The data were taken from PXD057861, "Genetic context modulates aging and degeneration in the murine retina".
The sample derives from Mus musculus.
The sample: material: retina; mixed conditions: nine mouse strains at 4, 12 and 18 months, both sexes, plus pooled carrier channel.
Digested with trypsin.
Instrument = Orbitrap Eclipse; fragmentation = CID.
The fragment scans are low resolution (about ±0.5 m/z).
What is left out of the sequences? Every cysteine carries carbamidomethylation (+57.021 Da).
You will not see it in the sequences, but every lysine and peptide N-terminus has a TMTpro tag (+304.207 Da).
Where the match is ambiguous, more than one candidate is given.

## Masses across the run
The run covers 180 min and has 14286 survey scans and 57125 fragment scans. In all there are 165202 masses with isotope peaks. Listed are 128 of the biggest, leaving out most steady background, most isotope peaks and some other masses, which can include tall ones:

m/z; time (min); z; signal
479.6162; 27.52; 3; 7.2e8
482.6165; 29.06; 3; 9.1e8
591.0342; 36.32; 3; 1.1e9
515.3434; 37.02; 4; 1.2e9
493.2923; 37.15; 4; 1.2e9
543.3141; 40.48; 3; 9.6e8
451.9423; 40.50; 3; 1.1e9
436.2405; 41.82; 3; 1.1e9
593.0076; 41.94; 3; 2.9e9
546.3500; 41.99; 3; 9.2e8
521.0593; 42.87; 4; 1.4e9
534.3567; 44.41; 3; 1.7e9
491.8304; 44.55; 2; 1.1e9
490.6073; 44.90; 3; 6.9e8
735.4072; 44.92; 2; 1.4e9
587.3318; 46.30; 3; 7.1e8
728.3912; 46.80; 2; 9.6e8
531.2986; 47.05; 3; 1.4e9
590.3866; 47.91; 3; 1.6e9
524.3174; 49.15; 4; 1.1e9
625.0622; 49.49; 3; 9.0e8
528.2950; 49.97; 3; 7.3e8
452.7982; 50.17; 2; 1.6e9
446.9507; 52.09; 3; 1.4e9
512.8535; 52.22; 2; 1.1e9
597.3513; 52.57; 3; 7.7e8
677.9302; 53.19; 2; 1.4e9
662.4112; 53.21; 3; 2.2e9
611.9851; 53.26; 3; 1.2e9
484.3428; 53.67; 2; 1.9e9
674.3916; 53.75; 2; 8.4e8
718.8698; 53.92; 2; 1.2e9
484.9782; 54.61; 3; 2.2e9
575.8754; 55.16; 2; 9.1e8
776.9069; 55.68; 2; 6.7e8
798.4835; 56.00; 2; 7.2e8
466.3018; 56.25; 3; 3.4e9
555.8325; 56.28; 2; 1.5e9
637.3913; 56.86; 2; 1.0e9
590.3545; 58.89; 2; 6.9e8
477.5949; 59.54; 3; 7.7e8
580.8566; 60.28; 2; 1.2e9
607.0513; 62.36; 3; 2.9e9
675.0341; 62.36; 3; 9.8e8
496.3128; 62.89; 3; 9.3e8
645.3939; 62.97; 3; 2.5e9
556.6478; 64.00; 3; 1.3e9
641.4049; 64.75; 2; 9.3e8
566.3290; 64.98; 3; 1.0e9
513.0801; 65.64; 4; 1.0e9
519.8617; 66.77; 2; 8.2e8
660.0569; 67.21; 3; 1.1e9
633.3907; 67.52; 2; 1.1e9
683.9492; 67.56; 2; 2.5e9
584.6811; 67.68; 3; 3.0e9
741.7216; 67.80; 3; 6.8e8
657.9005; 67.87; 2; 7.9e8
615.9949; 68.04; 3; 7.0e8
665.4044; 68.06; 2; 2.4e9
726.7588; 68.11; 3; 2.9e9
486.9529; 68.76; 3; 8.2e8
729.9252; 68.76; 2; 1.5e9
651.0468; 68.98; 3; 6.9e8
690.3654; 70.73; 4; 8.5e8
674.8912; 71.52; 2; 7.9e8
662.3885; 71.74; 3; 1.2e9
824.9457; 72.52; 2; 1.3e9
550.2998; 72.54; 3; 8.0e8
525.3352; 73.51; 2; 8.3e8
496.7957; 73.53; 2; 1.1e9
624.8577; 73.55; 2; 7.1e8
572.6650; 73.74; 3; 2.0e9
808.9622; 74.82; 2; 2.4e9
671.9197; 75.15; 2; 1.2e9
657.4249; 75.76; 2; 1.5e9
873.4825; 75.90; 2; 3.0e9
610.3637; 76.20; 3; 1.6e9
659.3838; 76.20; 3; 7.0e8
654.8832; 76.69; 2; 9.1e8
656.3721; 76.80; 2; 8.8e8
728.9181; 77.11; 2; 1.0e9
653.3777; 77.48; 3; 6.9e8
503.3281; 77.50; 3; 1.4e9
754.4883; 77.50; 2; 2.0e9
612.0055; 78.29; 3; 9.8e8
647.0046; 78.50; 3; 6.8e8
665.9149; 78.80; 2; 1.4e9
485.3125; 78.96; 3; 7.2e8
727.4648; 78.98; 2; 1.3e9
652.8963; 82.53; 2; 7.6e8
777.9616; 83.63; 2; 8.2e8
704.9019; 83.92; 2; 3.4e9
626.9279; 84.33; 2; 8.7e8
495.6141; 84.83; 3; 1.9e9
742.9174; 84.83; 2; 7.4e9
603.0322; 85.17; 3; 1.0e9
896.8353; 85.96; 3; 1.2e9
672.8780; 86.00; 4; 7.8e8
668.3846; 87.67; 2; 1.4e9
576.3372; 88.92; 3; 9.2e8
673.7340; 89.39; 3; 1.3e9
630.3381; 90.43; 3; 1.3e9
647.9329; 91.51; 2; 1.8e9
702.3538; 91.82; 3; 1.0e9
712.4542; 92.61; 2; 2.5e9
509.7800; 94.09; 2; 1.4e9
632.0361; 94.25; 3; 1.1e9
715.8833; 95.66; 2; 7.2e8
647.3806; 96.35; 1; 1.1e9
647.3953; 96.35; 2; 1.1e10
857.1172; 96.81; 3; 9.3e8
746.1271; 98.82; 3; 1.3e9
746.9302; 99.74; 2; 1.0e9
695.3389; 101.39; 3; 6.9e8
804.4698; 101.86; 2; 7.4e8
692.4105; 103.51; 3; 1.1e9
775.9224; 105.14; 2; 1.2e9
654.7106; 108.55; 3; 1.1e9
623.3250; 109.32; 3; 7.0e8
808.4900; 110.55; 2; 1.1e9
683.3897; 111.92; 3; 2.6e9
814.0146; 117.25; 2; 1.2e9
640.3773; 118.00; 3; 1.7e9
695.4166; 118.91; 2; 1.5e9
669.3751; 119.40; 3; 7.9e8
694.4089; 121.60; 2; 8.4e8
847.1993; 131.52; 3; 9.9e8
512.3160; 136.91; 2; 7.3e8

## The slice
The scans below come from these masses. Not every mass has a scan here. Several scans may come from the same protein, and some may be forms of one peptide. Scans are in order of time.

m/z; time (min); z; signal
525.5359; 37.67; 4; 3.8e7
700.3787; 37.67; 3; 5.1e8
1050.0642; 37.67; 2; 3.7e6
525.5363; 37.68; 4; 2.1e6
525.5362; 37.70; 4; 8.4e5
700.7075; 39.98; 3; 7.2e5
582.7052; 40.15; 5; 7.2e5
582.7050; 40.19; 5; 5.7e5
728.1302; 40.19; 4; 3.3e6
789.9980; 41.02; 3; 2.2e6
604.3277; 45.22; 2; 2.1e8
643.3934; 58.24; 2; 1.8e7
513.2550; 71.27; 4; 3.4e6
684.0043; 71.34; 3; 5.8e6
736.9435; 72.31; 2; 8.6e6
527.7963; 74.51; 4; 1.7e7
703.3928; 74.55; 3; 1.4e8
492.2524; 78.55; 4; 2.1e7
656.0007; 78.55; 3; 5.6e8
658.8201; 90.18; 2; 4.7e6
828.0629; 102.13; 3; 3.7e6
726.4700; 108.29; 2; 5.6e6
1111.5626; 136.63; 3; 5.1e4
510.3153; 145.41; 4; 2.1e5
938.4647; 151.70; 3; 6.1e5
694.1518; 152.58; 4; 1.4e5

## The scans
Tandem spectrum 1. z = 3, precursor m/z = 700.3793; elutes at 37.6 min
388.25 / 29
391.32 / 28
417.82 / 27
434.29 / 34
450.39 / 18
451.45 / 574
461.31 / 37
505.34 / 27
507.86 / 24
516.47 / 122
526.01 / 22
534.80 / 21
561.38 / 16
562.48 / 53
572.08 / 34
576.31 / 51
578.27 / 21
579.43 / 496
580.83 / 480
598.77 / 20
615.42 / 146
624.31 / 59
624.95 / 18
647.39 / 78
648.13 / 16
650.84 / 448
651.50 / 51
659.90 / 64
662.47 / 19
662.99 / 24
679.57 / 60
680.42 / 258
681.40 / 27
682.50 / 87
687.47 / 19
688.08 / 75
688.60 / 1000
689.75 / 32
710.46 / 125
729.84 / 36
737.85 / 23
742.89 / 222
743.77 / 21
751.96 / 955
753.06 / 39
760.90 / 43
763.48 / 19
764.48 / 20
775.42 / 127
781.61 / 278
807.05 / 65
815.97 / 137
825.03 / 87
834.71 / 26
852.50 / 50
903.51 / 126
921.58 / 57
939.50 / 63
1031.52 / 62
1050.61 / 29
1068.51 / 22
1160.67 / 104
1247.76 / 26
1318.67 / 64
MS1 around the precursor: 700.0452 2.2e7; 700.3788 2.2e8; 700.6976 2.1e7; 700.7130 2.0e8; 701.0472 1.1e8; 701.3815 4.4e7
Candidate: EAAAQQQESATTQK
Conf.: 99%
Fragment matches:
m/z 391.32: y(4) 2+
m/z 451.45: y(1)
m/z 505.34: b(2)
m/z 516.47: b(7) 2+
m/z 534.80: y(7) 2+
m/z 561.38: y(2)-H2O
m/z 576.31: b(3)
m/z 579.43: y(2)
m/z 580.83: b(8) 2+
m/z 598.77: y(8) 2+
m/z 615.42: b(9)-H2O 2+
m/z 624.31: b(9) 2+
m/z 647.39: b(4)
m/z 650.84: b(10)-H2O 2+
m/z 659.90: b(10) 2+
m/z 662.99: y(9) 2+
m/z 680.42: y(3)
m/z 681.40: y(3) isotope
m/z 710.46: b(11) 2+
m/z 751.96: b(12)-H2O 2+
m/z 760.90: b(12) 2+
m/z 764.48: y(4)-NH3
m/z 775.42: b(5)
m/z 781.61: y(4)
m/z 815.97: b(13)-H2O 2+
m/z 825.03: b(13) 2+
m/z 852.50: y(5)
m/z 903.51: b(6)
m/z 921.58: y(6)-H2O
m/z 939.50: y(6)
m/z 1031.52: b(7)
m/z 1050.61: y(7)-H2O
m/z 1068.51: y(7)
m/z 1160.67: b(8)
m/z 1247.76: b(9)
m/z 1318.67: b(10)

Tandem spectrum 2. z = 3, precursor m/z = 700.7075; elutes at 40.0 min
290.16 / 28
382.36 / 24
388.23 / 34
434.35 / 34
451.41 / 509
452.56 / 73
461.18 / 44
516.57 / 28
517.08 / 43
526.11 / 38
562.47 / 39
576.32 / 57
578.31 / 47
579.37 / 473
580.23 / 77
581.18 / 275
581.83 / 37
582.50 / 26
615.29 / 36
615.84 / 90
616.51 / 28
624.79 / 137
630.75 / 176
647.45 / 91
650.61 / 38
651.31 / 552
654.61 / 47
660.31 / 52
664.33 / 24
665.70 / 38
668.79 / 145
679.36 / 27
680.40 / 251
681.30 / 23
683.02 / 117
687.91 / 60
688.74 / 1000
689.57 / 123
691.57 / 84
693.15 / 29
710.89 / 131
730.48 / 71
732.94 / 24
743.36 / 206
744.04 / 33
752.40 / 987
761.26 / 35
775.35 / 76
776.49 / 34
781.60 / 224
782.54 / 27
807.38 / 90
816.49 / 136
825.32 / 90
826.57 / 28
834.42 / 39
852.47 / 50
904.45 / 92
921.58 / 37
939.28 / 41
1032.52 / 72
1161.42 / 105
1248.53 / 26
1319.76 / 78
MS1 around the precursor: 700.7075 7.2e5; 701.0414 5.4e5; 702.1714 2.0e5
Compared with scan 1, the neutral mass is about 0.98 Da heavier. Recurring here: that scan's b(9) 2+, b(10) 2+, b(11) 2+, y(1), y(2), y(3), y(4) and y(5).
Candidate: EAAAQQ[Deamidated]QESATTQK
Conf.: 80%
Runners-up: EAAAQ[Deamidated]QQESATTQK 15%; EAAAQQQ[Deamidated]ESATTQK 5%
Too few site-determining ions to place the modification firmly.
Fragment matches under the best match:
m/z 451.41: y(1)
m/z 452.56: y(1) isotope
m/z 562.47: y(2)-NH3
m/z 576.32: b(3)
m/z 579.37: y(2)
m/z 580.23: y(2) isotope
m/z 581.18: b(8) 2+
m/z 615.84: b(9)-H2O 2+
m/z 624.79: b(9) 2+
m/z 647.45: b(4)
m/z 651.31: b(10)-H2O 2+
m/z 660.31: b(10) 2+
m/z 680.40: y(3)
m/z 681.30: y(3) isotope
m/z 710.89: b(11) 2+
m/z 752.40: b(12)-H2O 2+
m/z 775.35: b(5)
m/z 776.49: b(5) isotope
m/z 781.60: y(4)
m/z 782.54: y(4) isotope
m/z 816.49: b(13)-H2O 2+
m/z 852.47: y(5)
m/z 904.45: b(6)
m/z 921.58: y(6)-H2O
m/z 1032.52: b(7)
m/z 1161.42: b(8)
m/z 1248.53: b(9)
m/z 1319.76: b(10)

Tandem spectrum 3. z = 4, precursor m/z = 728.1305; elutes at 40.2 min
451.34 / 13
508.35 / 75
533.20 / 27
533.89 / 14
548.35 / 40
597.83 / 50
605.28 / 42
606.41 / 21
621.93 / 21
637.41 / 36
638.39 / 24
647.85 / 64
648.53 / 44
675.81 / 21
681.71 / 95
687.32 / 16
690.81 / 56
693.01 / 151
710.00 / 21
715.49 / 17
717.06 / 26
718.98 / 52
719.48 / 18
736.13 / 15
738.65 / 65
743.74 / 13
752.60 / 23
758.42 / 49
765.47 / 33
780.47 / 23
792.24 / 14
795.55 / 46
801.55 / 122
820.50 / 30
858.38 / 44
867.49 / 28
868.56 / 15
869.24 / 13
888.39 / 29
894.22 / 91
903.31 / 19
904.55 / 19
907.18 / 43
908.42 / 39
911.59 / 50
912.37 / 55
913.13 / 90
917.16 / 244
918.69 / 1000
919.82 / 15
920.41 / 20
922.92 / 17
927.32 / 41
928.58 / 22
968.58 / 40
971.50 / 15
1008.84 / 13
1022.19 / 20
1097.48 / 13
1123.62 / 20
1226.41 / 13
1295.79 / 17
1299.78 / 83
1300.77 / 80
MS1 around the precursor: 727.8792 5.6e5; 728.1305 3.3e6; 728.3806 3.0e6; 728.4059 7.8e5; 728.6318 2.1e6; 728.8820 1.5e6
Candidate: RGEMTGEEGEKETETEGK
Conf.: 99%
Fragment matches:
m/z 637.41: y(3)
m/z 738.65: y(4)
m/z 801.55: b(16) 3+
m/z 867.49: y(5)
m/z 868.56: y(5) isotope
m/z 907.18: b(11) 2+
m/z 918.69: b(6)-H2O
m/z 919.82: b(6)-H2O isotope
m/z 968.58: y(6)

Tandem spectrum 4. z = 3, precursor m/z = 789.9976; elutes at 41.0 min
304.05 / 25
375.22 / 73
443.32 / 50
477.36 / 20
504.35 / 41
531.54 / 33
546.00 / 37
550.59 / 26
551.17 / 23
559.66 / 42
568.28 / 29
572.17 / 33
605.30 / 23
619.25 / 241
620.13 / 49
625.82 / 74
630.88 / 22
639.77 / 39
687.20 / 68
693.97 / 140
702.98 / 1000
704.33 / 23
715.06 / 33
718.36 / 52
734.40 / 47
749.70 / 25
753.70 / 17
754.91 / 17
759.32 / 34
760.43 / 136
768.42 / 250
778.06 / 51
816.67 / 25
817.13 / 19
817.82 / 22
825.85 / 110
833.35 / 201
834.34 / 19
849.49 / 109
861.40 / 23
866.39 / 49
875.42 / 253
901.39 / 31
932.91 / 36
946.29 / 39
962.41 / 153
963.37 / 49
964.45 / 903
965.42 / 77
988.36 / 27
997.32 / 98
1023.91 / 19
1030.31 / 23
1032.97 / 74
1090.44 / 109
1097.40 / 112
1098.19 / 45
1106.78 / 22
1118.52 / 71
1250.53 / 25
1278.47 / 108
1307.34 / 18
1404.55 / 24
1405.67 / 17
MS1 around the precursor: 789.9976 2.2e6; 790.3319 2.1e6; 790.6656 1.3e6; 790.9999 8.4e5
Candidate: GDQEDDPGCQEDVDEAER
Conf.: 99%
Fragment matches:
m/z 304.05: y(2)
m/z 375.22: y(3)
m/z 477.36: b(2)
m/z 504.35: y(4)
m/z 546.00: y(9) 2+
m/z 605.30: b(3)
m/z 619.25: y(5)
m/z 620.13: y(5) isotope
m/z 625.82: y(10) 2+
m/z 630.88: b(9)-H2O 2+
m/z 639.77: b(9) 2+
m/z 693.97: y(12)-H2O 2+
m/z 702.98: y(12) 2+
m/z 718.36: y(6)
m/z 734.40: b(4)
m/z 759.32: b(11)-H2O 2+
m/z 760.43: y(13) 2+
m/z 768.42: b(11) 2+
m/z 825.85: b(12) 2+
m/z 833.35: y(7)
m/z 834.34: y(7) isotope
m/z 849.49: b(5)
m/z 866.39: b(13)-H2O 2+
m/z 875.42: b(13) 2+
m/z 932.91: b(14) 2+
m/z 962.41: y(8)
m/z 963.37: y(8) isotope
m/z 964.45: b(6)
m/z 965.42: b(6) isotope
m/z 988.36: b(15)-H2O 2+
m/z 997.32: b(15) 2+
m/z 1032.97: b(16) 2+
m/z 1090.44: y(9)
m/z 1097.40: b(17) 2+
m/z 1118.52: b(8)
m/z 1250.53: y(10)
m/z 1278.47: b(9)
m/z 1404.55: y(12)
m/z 1405.67: y(12) isotope

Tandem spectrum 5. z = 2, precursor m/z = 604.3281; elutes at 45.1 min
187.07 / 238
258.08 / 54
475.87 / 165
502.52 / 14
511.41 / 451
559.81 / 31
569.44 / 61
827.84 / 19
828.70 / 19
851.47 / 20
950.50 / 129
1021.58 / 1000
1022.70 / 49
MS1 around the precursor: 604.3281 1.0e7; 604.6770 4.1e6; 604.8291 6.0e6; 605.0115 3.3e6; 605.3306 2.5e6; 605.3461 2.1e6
Candidate: TETSQVAPA
Conf.: 90%
Fragment matches:
m/z 187.07: y(2)
m/z 258.08: y(3)
m/z 851.47: b(5)
m/z 950.50: b(6)
m/z 1021.58: b(7)
m/z 1022.70: b(7) isotope

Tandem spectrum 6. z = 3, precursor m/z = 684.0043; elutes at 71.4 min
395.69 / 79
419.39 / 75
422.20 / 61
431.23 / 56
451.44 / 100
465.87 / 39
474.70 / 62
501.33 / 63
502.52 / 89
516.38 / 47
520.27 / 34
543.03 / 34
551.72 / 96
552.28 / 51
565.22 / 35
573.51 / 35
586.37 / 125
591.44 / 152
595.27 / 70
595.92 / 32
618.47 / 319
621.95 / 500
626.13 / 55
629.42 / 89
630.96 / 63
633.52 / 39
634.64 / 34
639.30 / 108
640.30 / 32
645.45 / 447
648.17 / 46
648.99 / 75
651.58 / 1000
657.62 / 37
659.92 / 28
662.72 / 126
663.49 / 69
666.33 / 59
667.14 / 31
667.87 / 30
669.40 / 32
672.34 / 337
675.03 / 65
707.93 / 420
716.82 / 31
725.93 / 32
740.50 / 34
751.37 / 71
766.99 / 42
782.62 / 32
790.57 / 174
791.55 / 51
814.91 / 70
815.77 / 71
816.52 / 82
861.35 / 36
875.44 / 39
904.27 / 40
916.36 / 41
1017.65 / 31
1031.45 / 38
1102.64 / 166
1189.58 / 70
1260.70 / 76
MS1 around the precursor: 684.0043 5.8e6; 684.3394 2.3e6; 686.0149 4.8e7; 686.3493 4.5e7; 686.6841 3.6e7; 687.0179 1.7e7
Candidate: NPLGDDDASATAS[Phospho]K
Conf.: 98%
Fragment matches:
m/z 419.39: b(1)
m/z 451.44: y(1)
m/z 551.72: b(8) 2+
m/z 586.37: b(9)-H2O 2+
m/z 591.44: y(3)-H3PO4
m/z 618.47: y(2)
m/z 621.95: b(10)-H2O 2+
m/z 629.42: b(3)
m/z 630.96: b(10) 2+
m/z 651.58: p-H3PO4 3+
m/z 662.72: y(11)-H3PO4 2+
m/z 672.34: b(11)-H2O 2+ or y(3)-NH3
m/z 707.93: b(12)-H2O 2+
m/z 790.57: y(4)
m/z 816.52: y(13) 2+
m/z 1102.64: b(8)
m/z 1189.58: b(9)
m/z 1260.70: b(10)

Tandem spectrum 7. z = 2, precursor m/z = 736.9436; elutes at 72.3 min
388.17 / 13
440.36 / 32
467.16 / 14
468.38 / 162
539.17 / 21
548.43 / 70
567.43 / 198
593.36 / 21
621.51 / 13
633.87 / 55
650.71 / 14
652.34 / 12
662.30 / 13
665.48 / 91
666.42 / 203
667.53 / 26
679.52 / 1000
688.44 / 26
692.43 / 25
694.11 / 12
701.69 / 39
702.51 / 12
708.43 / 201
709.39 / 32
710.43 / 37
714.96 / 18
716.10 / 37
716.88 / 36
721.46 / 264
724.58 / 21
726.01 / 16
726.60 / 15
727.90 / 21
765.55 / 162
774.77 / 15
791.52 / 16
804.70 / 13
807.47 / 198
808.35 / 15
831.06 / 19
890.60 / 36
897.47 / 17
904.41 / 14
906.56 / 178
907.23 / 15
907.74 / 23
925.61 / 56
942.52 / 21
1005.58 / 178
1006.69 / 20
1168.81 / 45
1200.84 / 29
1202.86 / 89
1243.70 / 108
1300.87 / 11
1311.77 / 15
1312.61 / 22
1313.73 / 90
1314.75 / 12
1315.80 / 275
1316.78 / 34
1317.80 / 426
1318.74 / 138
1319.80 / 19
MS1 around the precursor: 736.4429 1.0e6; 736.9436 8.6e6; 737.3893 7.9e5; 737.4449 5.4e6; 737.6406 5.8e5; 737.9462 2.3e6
Candidate: YVVVCKP
Conf.: 99%
Fragment matches:
m/z 440.36: a(1)
m/z 468.38: b(1)
m/z 548.43: y(2)
m/z 567.43: b(2)
m/z 666.42: b(3)
m/z 667.53: b(3) isotope
m/z 679.52: b(6) 2+
m/z 708.43: y(3)
m/z 709.39: y(3) isotope
m/z 727.90: p-H2O 2+
m/z 765.55: b(4)
m/z 807.47: y(4)
m/z 808.35: y(4) isotope
m/z 906.56: y(5)
m/z 925.61: b(5)
m/z 1005.58: y(6)
m/z 1006.69: y(6) isotope

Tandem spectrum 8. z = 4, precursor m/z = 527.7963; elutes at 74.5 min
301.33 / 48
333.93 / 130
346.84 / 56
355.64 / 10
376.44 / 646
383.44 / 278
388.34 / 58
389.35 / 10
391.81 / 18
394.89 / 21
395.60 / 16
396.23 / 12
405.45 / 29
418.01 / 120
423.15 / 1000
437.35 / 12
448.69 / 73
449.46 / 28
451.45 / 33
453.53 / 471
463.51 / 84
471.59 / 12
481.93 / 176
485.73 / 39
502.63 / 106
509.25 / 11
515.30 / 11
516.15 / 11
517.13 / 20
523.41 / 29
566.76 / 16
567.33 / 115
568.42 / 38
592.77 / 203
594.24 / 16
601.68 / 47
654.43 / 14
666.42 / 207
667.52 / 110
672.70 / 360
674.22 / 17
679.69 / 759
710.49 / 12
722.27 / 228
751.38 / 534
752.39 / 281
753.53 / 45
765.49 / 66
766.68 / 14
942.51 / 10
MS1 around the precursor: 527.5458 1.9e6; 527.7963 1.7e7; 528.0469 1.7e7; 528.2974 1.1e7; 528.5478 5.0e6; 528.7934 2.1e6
Against scan 7, this peptide measures about 635.28 Da heavier. Recurring here: that scan's b(2), b(3), b(4) and b(6) 2+.
Candidate: YVVVCKPMSNFR
Conf.: 99%
Fragment matches:
m/z 333.93: b(3) 2+
m/z 376.44: y(6) 2+
m/z 383.44: b(4) 2+
m/z 448.69: y(8) 3+
m/z 463.51: b(5) 2+
m/z 481.93: y(9) 3+
m/z 567.33: b(2)
m/z 568.42: b(2) isotope
m/z 592.77: y(7) 2+
m/z 666.42: b(3)
m/z 667.52: b(3) isotope
m/z 672.70: y(8) 2+
m/z 679.69: b(6) 2+
m/z 722.27: y(9) 2+
m/z 751.38: y(6)
m/z 752.39: y(6) isotope
m/z 765.49: b(4)
m/z 766.68: b(4) isotope

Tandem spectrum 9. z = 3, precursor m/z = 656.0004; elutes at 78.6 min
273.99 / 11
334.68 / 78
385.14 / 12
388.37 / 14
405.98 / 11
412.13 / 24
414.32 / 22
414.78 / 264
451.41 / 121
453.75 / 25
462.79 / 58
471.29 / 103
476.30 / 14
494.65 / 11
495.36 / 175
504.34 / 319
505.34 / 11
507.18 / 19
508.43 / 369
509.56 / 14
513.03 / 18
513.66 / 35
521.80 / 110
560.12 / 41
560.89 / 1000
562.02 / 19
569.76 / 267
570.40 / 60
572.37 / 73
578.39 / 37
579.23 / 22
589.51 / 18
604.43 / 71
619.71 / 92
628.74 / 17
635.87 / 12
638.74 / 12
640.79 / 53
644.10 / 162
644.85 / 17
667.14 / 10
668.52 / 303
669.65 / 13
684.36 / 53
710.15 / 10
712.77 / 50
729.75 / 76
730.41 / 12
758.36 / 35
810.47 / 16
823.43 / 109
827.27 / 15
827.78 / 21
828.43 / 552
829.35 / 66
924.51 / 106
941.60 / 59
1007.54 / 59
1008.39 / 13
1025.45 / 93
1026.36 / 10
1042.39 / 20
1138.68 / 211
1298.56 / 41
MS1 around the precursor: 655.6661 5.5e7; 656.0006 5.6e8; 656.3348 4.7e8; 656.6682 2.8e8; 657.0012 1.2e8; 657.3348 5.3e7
Candidate: NCMLTTLCCGK
Conf.: 99%
Fragment matches:
m/z 334.68: y(3) 2+
m/z 414.78: y(4) 2+
m/z 451.41: y(1)
m/z 453.75: b(5)-H2O 2+
m/z 471.29: y(5) 2+
m/z 504.34: b(6)-H2O 2+
m/z 508.43: y(2)
m/z 509.56: y(2) isotope
m/z 521.80: y(6) 2+
m/z 560.89: b(7)-H2O 2+
m/z 569.76: b(7) 2+
m/z 572.37: y(7) 2+
m/z 668.52: y(3)
m/z 669.65: y(3) isotope
m/z 758.36: b(10) 2+
m/z 823.43: b(4)
m/z 828.43: y(4)
m/z 829.35: y(4) isotope
m/z 924.51: b(5)
m/z 941.60: y(5)
m/z 1007.54: b(6)-H2O
m/z 1008.39: b(6)-H2O isotope
m/z 1025.45: b(6)
m/z 1026.36: b(6) isotope
m/z 1138.68: b(7)
m/z 1298.56: b(8)

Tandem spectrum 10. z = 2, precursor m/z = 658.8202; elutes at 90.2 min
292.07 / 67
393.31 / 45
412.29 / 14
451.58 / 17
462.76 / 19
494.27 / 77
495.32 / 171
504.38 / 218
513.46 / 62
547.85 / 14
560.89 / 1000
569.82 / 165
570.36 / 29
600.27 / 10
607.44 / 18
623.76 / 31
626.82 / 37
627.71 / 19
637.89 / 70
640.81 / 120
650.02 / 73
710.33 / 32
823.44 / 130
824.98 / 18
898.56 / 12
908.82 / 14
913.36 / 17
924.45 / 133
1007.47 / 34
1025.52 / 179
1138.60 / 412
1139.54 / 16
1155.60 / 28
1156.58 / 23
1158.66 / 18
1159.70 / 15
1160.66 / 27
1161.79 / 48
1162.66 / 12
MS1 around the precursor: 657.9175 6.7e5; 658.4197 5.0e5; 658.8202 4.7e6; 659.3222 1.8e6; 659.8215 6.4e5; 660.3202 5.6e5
Against scan 9, this peptide measures about 649.35 Da lighter. The peaks in common include scan 9's b(4), b(5), b(6) and b(7). Shifted by that mass: that scan's y(5) to 292.07 (y(2) here).
Candidate: NCMLTTLC
Conf.: 99%
Fragment matches:
m/z 292.07: y(2)
m/z 393.31: y(3)
m/z 494.27: y(4)
m/z 650.02: p-H2O 2+
m/z 710.33: b(3)
m/z 823.44: b(4)
m/z 924.45: b(5)
m/z 1007.47: b(6)-H2O
m/z 1025.52: b(6)
m/z 1138.60: b(7)
m/z 1139.54: b(7) isotope

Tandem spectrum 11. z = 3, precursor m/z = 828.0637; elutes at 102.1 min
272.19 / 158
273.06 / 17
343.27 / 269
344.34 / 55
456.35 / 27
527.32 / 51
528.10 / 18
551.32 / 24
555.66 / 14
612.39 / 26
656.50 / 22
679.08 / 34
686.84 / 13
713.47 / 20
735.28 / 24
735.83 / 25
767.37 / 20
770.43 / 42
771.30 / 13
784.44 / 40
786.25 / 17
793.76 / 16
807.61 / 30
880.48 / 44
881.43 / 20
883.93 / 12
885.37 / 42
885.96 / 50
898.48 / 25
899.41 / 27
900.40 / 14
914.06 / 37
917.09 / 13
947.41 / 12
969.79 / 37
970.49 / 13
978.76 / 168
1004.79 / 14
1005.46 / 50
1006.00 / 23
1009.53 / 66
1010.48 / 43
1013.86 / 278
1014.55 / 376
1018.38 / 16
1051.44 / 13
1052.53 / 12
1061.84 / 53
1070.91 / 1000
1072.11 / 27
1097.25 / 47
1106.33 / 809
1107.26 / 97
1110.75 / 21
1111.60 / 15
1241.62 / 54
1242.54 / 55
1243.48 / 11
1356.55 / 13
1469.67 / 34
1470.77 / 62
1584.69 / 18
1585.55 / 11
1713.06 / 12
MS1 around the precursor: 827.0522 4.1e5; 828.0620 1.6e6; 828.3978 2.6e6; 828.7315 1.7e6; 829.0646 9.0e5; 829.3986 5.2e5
Candidate: MDTDLETMDLDQGGEALAPR
Conf.: 99%
Fragment matches:
m/z 272.19: y(2)
m/z 343.27: y(3)
m/z 456.35: y(4)
m/z 527.32: y(5)
m/z 551.32: b(2)
m/z 656.50: y(6)
m/z 713.47: y(7)
m/z 735.83: b(10) 2+
m/z 767.37: b(4)
m/z 770.43: y(8)
m/z 771.30: y(8) isotope
m/z 885.37: b(13) 2+
m/z 898.48: y(9)
m/z 914.06: b(14) 2+
m/z 978.76: b(15) 2+
m/z 1009.53: b(6)
m/z 1010.48: b(6) isotope
m/z 1013.86: b(16) 2+
m/z 1070.91: b(17) 2+
m/z 1097.25: b(18)-H2O 2+
m/z 1106.33: b(18) 2+
m/z 1110.75: b(7)
m/z 1111.60: b(7) isotope
m/z 1469.67: b(10)

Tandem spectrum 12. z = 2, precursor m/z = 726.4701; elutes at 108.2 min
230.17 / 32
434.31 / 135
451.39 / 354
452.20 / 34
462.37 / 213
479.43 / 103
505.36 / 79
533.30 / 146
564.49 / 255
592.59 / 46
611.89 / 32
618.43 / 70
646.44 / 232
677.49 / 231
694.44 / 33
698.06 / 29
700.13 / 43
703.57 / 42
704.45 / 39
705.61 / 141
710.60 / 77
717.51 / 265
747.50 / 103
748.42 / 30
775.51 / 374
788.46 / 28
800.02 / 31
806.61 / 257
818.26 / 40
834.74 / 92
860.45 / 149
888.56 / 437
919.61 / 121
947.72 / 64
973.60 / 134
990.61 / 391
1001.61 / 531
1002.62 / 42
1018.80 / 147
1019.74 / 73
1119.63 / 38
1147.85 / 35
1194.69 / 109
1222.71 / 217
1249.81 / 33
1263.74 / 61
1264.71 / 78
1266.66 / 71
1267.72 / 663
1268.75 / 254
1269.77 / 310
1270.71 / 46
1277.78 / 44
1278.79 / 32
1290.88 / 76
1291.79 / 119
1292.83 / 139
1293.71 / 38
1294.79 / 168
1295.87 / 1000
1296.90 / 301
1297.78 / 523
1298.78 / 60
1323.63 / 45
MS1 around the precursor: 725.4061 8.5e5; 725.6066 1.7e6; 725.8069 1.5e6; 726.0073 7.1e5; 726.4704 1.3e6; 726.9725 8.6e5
Candidate: EVLEILK
Conf.: 99%
Fragment matches:
m/z 434.31: b(1)
m/z 451.39: y(1)
m/z 452.20: y(1) isotope
m/z 505.36: a(2)
m/z 533.30: b(2)
m/z 564.49: y(2)
m/z 618.43: a(3)
m/z 646.44: b(3)
m/z 677.49: y(3)
m/z 717.51: p-H2O 2+
m/z 747.50: a(4)
m/z 775.51: b(4)
m/z 806.61: y(4)
m/z 888.56: b(5)
m/z 919.61: y(5)
m/z 1001.61: b(6)
m/z 1002.62: b(6) isotope
m/z 1018.80: y(6)
m/z 1019.74: y(6) isotope

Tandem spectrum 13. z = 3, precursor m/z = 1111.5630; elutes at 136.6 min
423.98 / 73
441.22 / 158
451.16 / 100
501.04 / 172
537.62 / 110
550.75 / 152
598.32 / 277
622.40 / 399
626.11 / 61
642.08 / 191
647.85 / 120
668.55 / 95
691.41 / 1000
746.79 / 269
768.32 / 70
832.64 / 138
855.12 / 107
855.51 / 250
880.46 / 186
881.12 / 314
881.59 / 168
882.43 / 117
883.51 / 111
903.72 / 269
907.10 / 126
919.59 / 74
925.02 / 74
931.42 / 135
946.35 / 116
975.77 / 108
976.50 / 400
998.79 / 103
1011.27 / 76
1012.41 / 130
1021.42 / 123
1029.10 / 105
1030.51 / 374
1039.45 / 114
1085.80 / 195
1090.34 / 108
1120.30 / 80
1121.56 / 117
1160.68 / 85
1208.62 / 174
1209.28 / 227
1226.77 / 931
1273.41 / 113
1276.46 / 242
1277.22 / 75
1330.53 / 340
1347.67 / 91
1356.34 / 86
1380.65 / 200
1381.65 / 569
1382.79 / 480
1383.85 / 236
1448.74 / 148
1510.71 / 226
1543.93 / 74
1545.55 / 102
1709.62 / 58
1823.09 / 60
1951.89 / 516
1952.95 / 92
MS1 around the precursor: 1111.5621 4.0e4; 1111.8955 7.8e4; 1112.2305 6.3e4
Candidate: AFVPISGWNGDNM[Oxidation]LEPSANMPWFK
Conf.: 98%
Fragment matches:
m/z 441.22: y(4) 2+
m/z 451.16: y(1)
m/z 598.32: y(2)
m/z 622.40: b(3)
m/z 691.41: y(9) 2+ or a(4)
m/z 855.51: b(13) 2+
m/z 919.59: b(6)
m/z 976.50: b(7) or b(15) 2+
m/z 1012.41: y(5)
m/z 1029.10: y(15) 2+
m/z 1085.80: y(16) 2+
m/z 1226.77: b(20) 2+
m/z 1356.34: y(21) 2+
m/z 1381.65: y(9)
m/z 1382.79: y(9) isotope
m/z 1448.74: b(11)
m/z 1510.71: y(10)
m/z 1709.62: b(13)
m/z 1951.89: b(15)
m/z 1952.95: b(15) isotope

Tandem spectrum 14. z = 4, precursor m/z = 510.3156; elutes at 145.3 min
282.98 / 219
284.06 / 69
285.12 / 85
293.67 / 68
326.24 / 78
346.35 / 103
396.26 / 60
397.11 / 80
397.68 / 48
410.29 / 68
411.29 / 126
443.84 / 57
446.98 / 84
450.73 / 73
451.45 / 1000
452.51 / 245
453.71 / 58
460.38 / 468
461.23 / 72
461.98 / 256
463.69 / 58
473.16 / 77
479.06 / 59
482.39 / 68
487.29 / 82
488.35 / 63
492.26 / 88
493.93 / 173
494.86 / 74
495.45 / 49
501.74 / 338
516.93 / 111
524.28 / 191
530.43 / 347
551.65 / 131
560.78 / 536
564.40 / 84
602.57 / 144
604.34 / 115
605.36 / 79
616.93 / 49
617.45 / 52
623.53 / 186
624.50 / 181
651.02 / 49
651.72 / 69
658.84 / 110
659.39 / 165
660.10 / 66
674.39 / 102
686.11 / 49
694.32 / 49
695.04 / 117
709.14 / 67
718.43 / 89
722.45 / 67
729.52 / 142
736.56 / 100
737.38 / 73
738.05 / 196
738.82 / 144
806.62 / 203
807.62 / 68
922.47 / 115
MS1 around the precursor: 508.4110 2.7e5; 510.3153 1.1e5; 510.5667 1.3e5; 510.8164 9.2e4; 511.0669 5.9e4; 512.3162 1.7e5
Candidate: ISVSDLINGIASLK
Conf.: 99%
Fragment matches:
m/z 282.98: y(2) 2+
m/z 446.98: y(6) 2+
m/z 451.45: y(1)
m/z 452.51: y(1) isotope
m/z 460.38: b(6) 2+
m/z 516.93: b(7) 2+
m/z 560.78: y(8) 2+
m/z 564.40: y(2)
m/z 602.57: b(9) 2+
m/z 604.34: b(3)
m/z 616.93: y(9) 2+
m/z 651.72: y(3)
m/z 659.39: b(10) 2+
m/z 722.45: y(4)
m/z 738.05: b(12) 2+
m/z 806.62: b(5)
m/z 807.62: b(5) isotope

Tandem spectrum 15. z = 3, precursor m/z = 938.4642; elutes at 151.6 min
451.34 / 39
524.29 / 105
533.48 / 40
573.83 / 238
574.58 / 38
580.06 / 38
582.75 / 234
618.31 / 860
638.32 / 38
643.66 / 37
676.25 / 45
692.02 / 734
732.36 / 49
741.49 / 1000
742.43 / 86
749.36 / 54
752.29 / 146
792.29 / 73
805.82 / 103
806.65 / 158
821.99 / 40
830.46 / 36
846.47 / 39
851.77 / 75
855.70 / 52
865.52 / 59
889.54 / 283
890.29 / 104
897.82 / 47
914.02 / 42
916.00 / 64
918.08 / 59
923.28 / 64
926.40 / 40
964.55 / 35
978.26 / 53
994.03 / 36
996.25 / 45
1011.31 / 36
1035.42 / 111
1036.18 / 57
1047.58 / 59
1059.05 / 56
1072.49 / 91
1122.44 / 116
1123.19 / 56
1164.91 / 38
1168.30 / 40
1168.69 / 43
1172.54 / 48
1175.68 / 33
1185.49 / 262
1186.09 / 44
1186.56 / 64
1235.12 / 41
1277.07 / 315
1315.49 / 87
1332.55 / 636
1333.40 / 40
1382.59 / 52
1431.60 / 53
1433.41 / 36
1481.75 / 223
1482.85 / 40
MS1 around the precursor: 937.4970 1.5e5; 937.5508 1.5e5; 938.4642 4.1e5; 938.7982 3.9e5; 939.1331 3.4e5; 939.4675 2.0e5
Candidate: IGYNPDTVAFVPISGWNGDNMLE
Conf.: 99%
Fragment matches:
m/z 582.75: b(8) 2+
m/z 618.31: b(9) 2+ or y(11) 2+
m/z 638.32: b(3)
m/z 692.02: b(10) 2+
m/z 732.36: b(11)-H2O 2+
m/z 741.49: b(11) 2+
m/z 752.29: b(4)
m/z 792.29: y(7)
m/z 846.47: b(13) 2+
m/z 964.55: b(6)
m/z 1035.42: y(9)
m/z 1047.58: b(7)-H2O
m/z 1122.44: y(10)
m/z 1277.07: b(21) 2+
m/z 1315.49: y(12)-NH3
m/z 1332.55: y(12)
m/z 1333.40: y(12) isotope
m/z 1431.60: y(13)
m/z 1481.75: b(11)
m/z 1482.85: b(11) isotope

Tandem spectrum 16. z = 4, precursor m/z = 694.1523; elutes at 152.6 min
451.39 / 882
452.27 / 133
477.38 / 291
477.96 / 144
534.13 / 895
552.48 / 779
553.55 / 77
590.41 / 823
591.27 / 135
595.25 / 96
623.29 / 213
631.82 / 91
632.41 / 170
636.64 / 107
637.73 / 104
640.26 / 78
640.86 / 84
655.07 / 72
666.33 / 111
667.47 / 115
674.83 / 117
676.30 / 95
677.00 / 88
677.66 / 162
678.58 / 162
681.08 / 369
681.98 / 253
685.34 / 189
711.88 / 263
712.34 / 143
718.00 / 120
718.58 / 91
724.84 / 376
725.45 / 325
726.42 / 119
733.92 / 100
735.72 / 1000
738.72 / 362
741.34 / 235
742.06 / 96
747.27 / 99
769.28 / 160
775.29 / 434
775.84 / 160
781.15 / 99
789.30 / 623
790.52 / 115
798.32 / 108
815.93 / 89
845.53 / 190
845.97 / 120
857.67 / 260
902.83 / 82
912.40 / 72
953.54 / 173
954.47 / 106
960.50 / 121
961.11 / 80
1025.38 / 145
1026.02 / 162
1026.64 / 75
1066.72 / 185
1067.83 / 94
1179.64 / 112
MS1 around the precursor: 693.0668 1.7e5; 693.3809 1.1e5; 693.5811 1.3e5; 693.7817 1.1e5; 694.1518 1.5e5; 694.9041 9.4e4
Candidate: DGVTLYLLQSVDQSLLTATK
Conf.: 99%
Fragment matches:
m/z 451.39: y(1)
m/z 452.27: y(1) isotope
m/z 477.38: b(2)
m/z 534.13: b(7) 2+
m/z 552.48: y(2)
m/z 553.55: y(2) isotope
m/z 677.66: b(4)
m/z 724.84: y(4)
m/z 738.72: b(11)-H2O 2+
m/z 798.32: y(12) 2+
m/z 912.40: b(14) 2+
m/z 953.54: b(6)
m/z 954.47: b(6) isotope
m/z 1026.02: b(16) 2+
m/z 1066.72: b(7)
m/z 1067.83: b(7) isotope
m/z 1179.64: b(8)

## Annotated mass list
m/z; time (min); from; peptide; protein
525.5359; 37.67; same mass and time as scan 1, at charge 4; EAAAQQQESATTQK; Rho
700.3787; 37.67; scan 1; EAAAQQQESATTQK; Rho
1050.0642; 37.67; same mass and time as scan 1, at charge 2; EAAAQQQESATTQK; Rho
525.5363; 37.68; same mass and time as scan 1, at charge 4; EAAAQQQESATTQK; Rho
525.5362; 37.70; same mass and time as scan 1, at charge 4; EAAAQQQESATTQK; Rho
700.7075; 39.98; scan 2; EAAAQQ[Deamidated]QESATTQK (site uncertain); Rho
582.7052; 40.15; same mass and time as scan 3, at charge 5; RGEMTGEEGEKETETEGK; Slc24a1
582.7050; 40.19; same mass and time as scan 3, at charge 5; RGEMTGEEGEKETETEGK; Slc24a1
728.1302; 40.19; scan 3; RGEMTGEEGEKETETEGK; Slc24a1
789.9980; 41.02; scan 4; GDQEDDPGCQEDVDEAER; Slc24a1
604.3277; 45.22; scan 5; TETSQVAPA; Rho
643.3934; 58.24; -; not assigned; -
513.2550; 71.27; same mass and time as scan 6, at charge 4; NPLGDDDASATAS[Phospho]K; Rho
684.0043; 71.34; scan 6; NPLGDDDASATAS[Phospho]K; Rho
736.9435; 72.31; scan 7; YVVVCKP; Rho
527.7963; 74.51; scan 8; YVVVCKPMSNFR; Rho
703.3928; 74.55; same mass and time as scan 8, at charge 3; YVVVCKPMSNFR; Rho
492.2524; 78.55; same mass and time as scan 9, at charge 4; NCMLTTLCCGK; Rho
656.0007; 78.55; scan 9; NCMLTTLCCGK; Rho
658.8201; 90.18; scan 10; NCMLTTLC; Rho
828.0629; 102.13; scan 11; MDTDLETMDLDQGGEALAPR; Snrnp200
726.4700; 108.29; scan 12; EVLEILK; Snrnp200 (or a close relative)
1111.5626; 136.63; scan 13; AFVPISGWNGDNM[Oxidation]LEPSANMPWFK; Eef1a1
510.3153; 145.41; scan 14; ISVSDLINGIASLK; Cd47
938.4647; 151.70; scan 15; IGYNPDTVAFVPISGWNGDNMLE; Eef1a1
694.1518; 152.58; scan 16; DGVTLYLLQSVDQSLLTATK; Smchd1

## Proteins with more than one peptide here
- Scans 1, 2, 5, 6, 7, 8, 9 and 10: 7 peptides of Rhodopsin (Rho, P15409). These scans cover residues 136-147, 232-245 and 315-348 of its 348 residues.
- Scans 3 and 4: 2 peptides of Sodium/potassium/calcium exchanger 1 (Slc24a1, Q91WD8). These scans cover residues 701-736 of its 1130 residues.
- Scans 11 and 12: 2 peptides of U5 small nuclear ribonucleoprotein 200 kDa helicase (Snrnp200, Q6P4T2). These scans cover residues 288-294 and 387-406 of its 2136 residues. 1 of the peptides could also come from a close relative.
- Scans 13 and 15: 2 peptides of Elongation factor 1-alpha 1 (Eef1a1, P10126). These scans cover residues 181-212 of its 462 residues.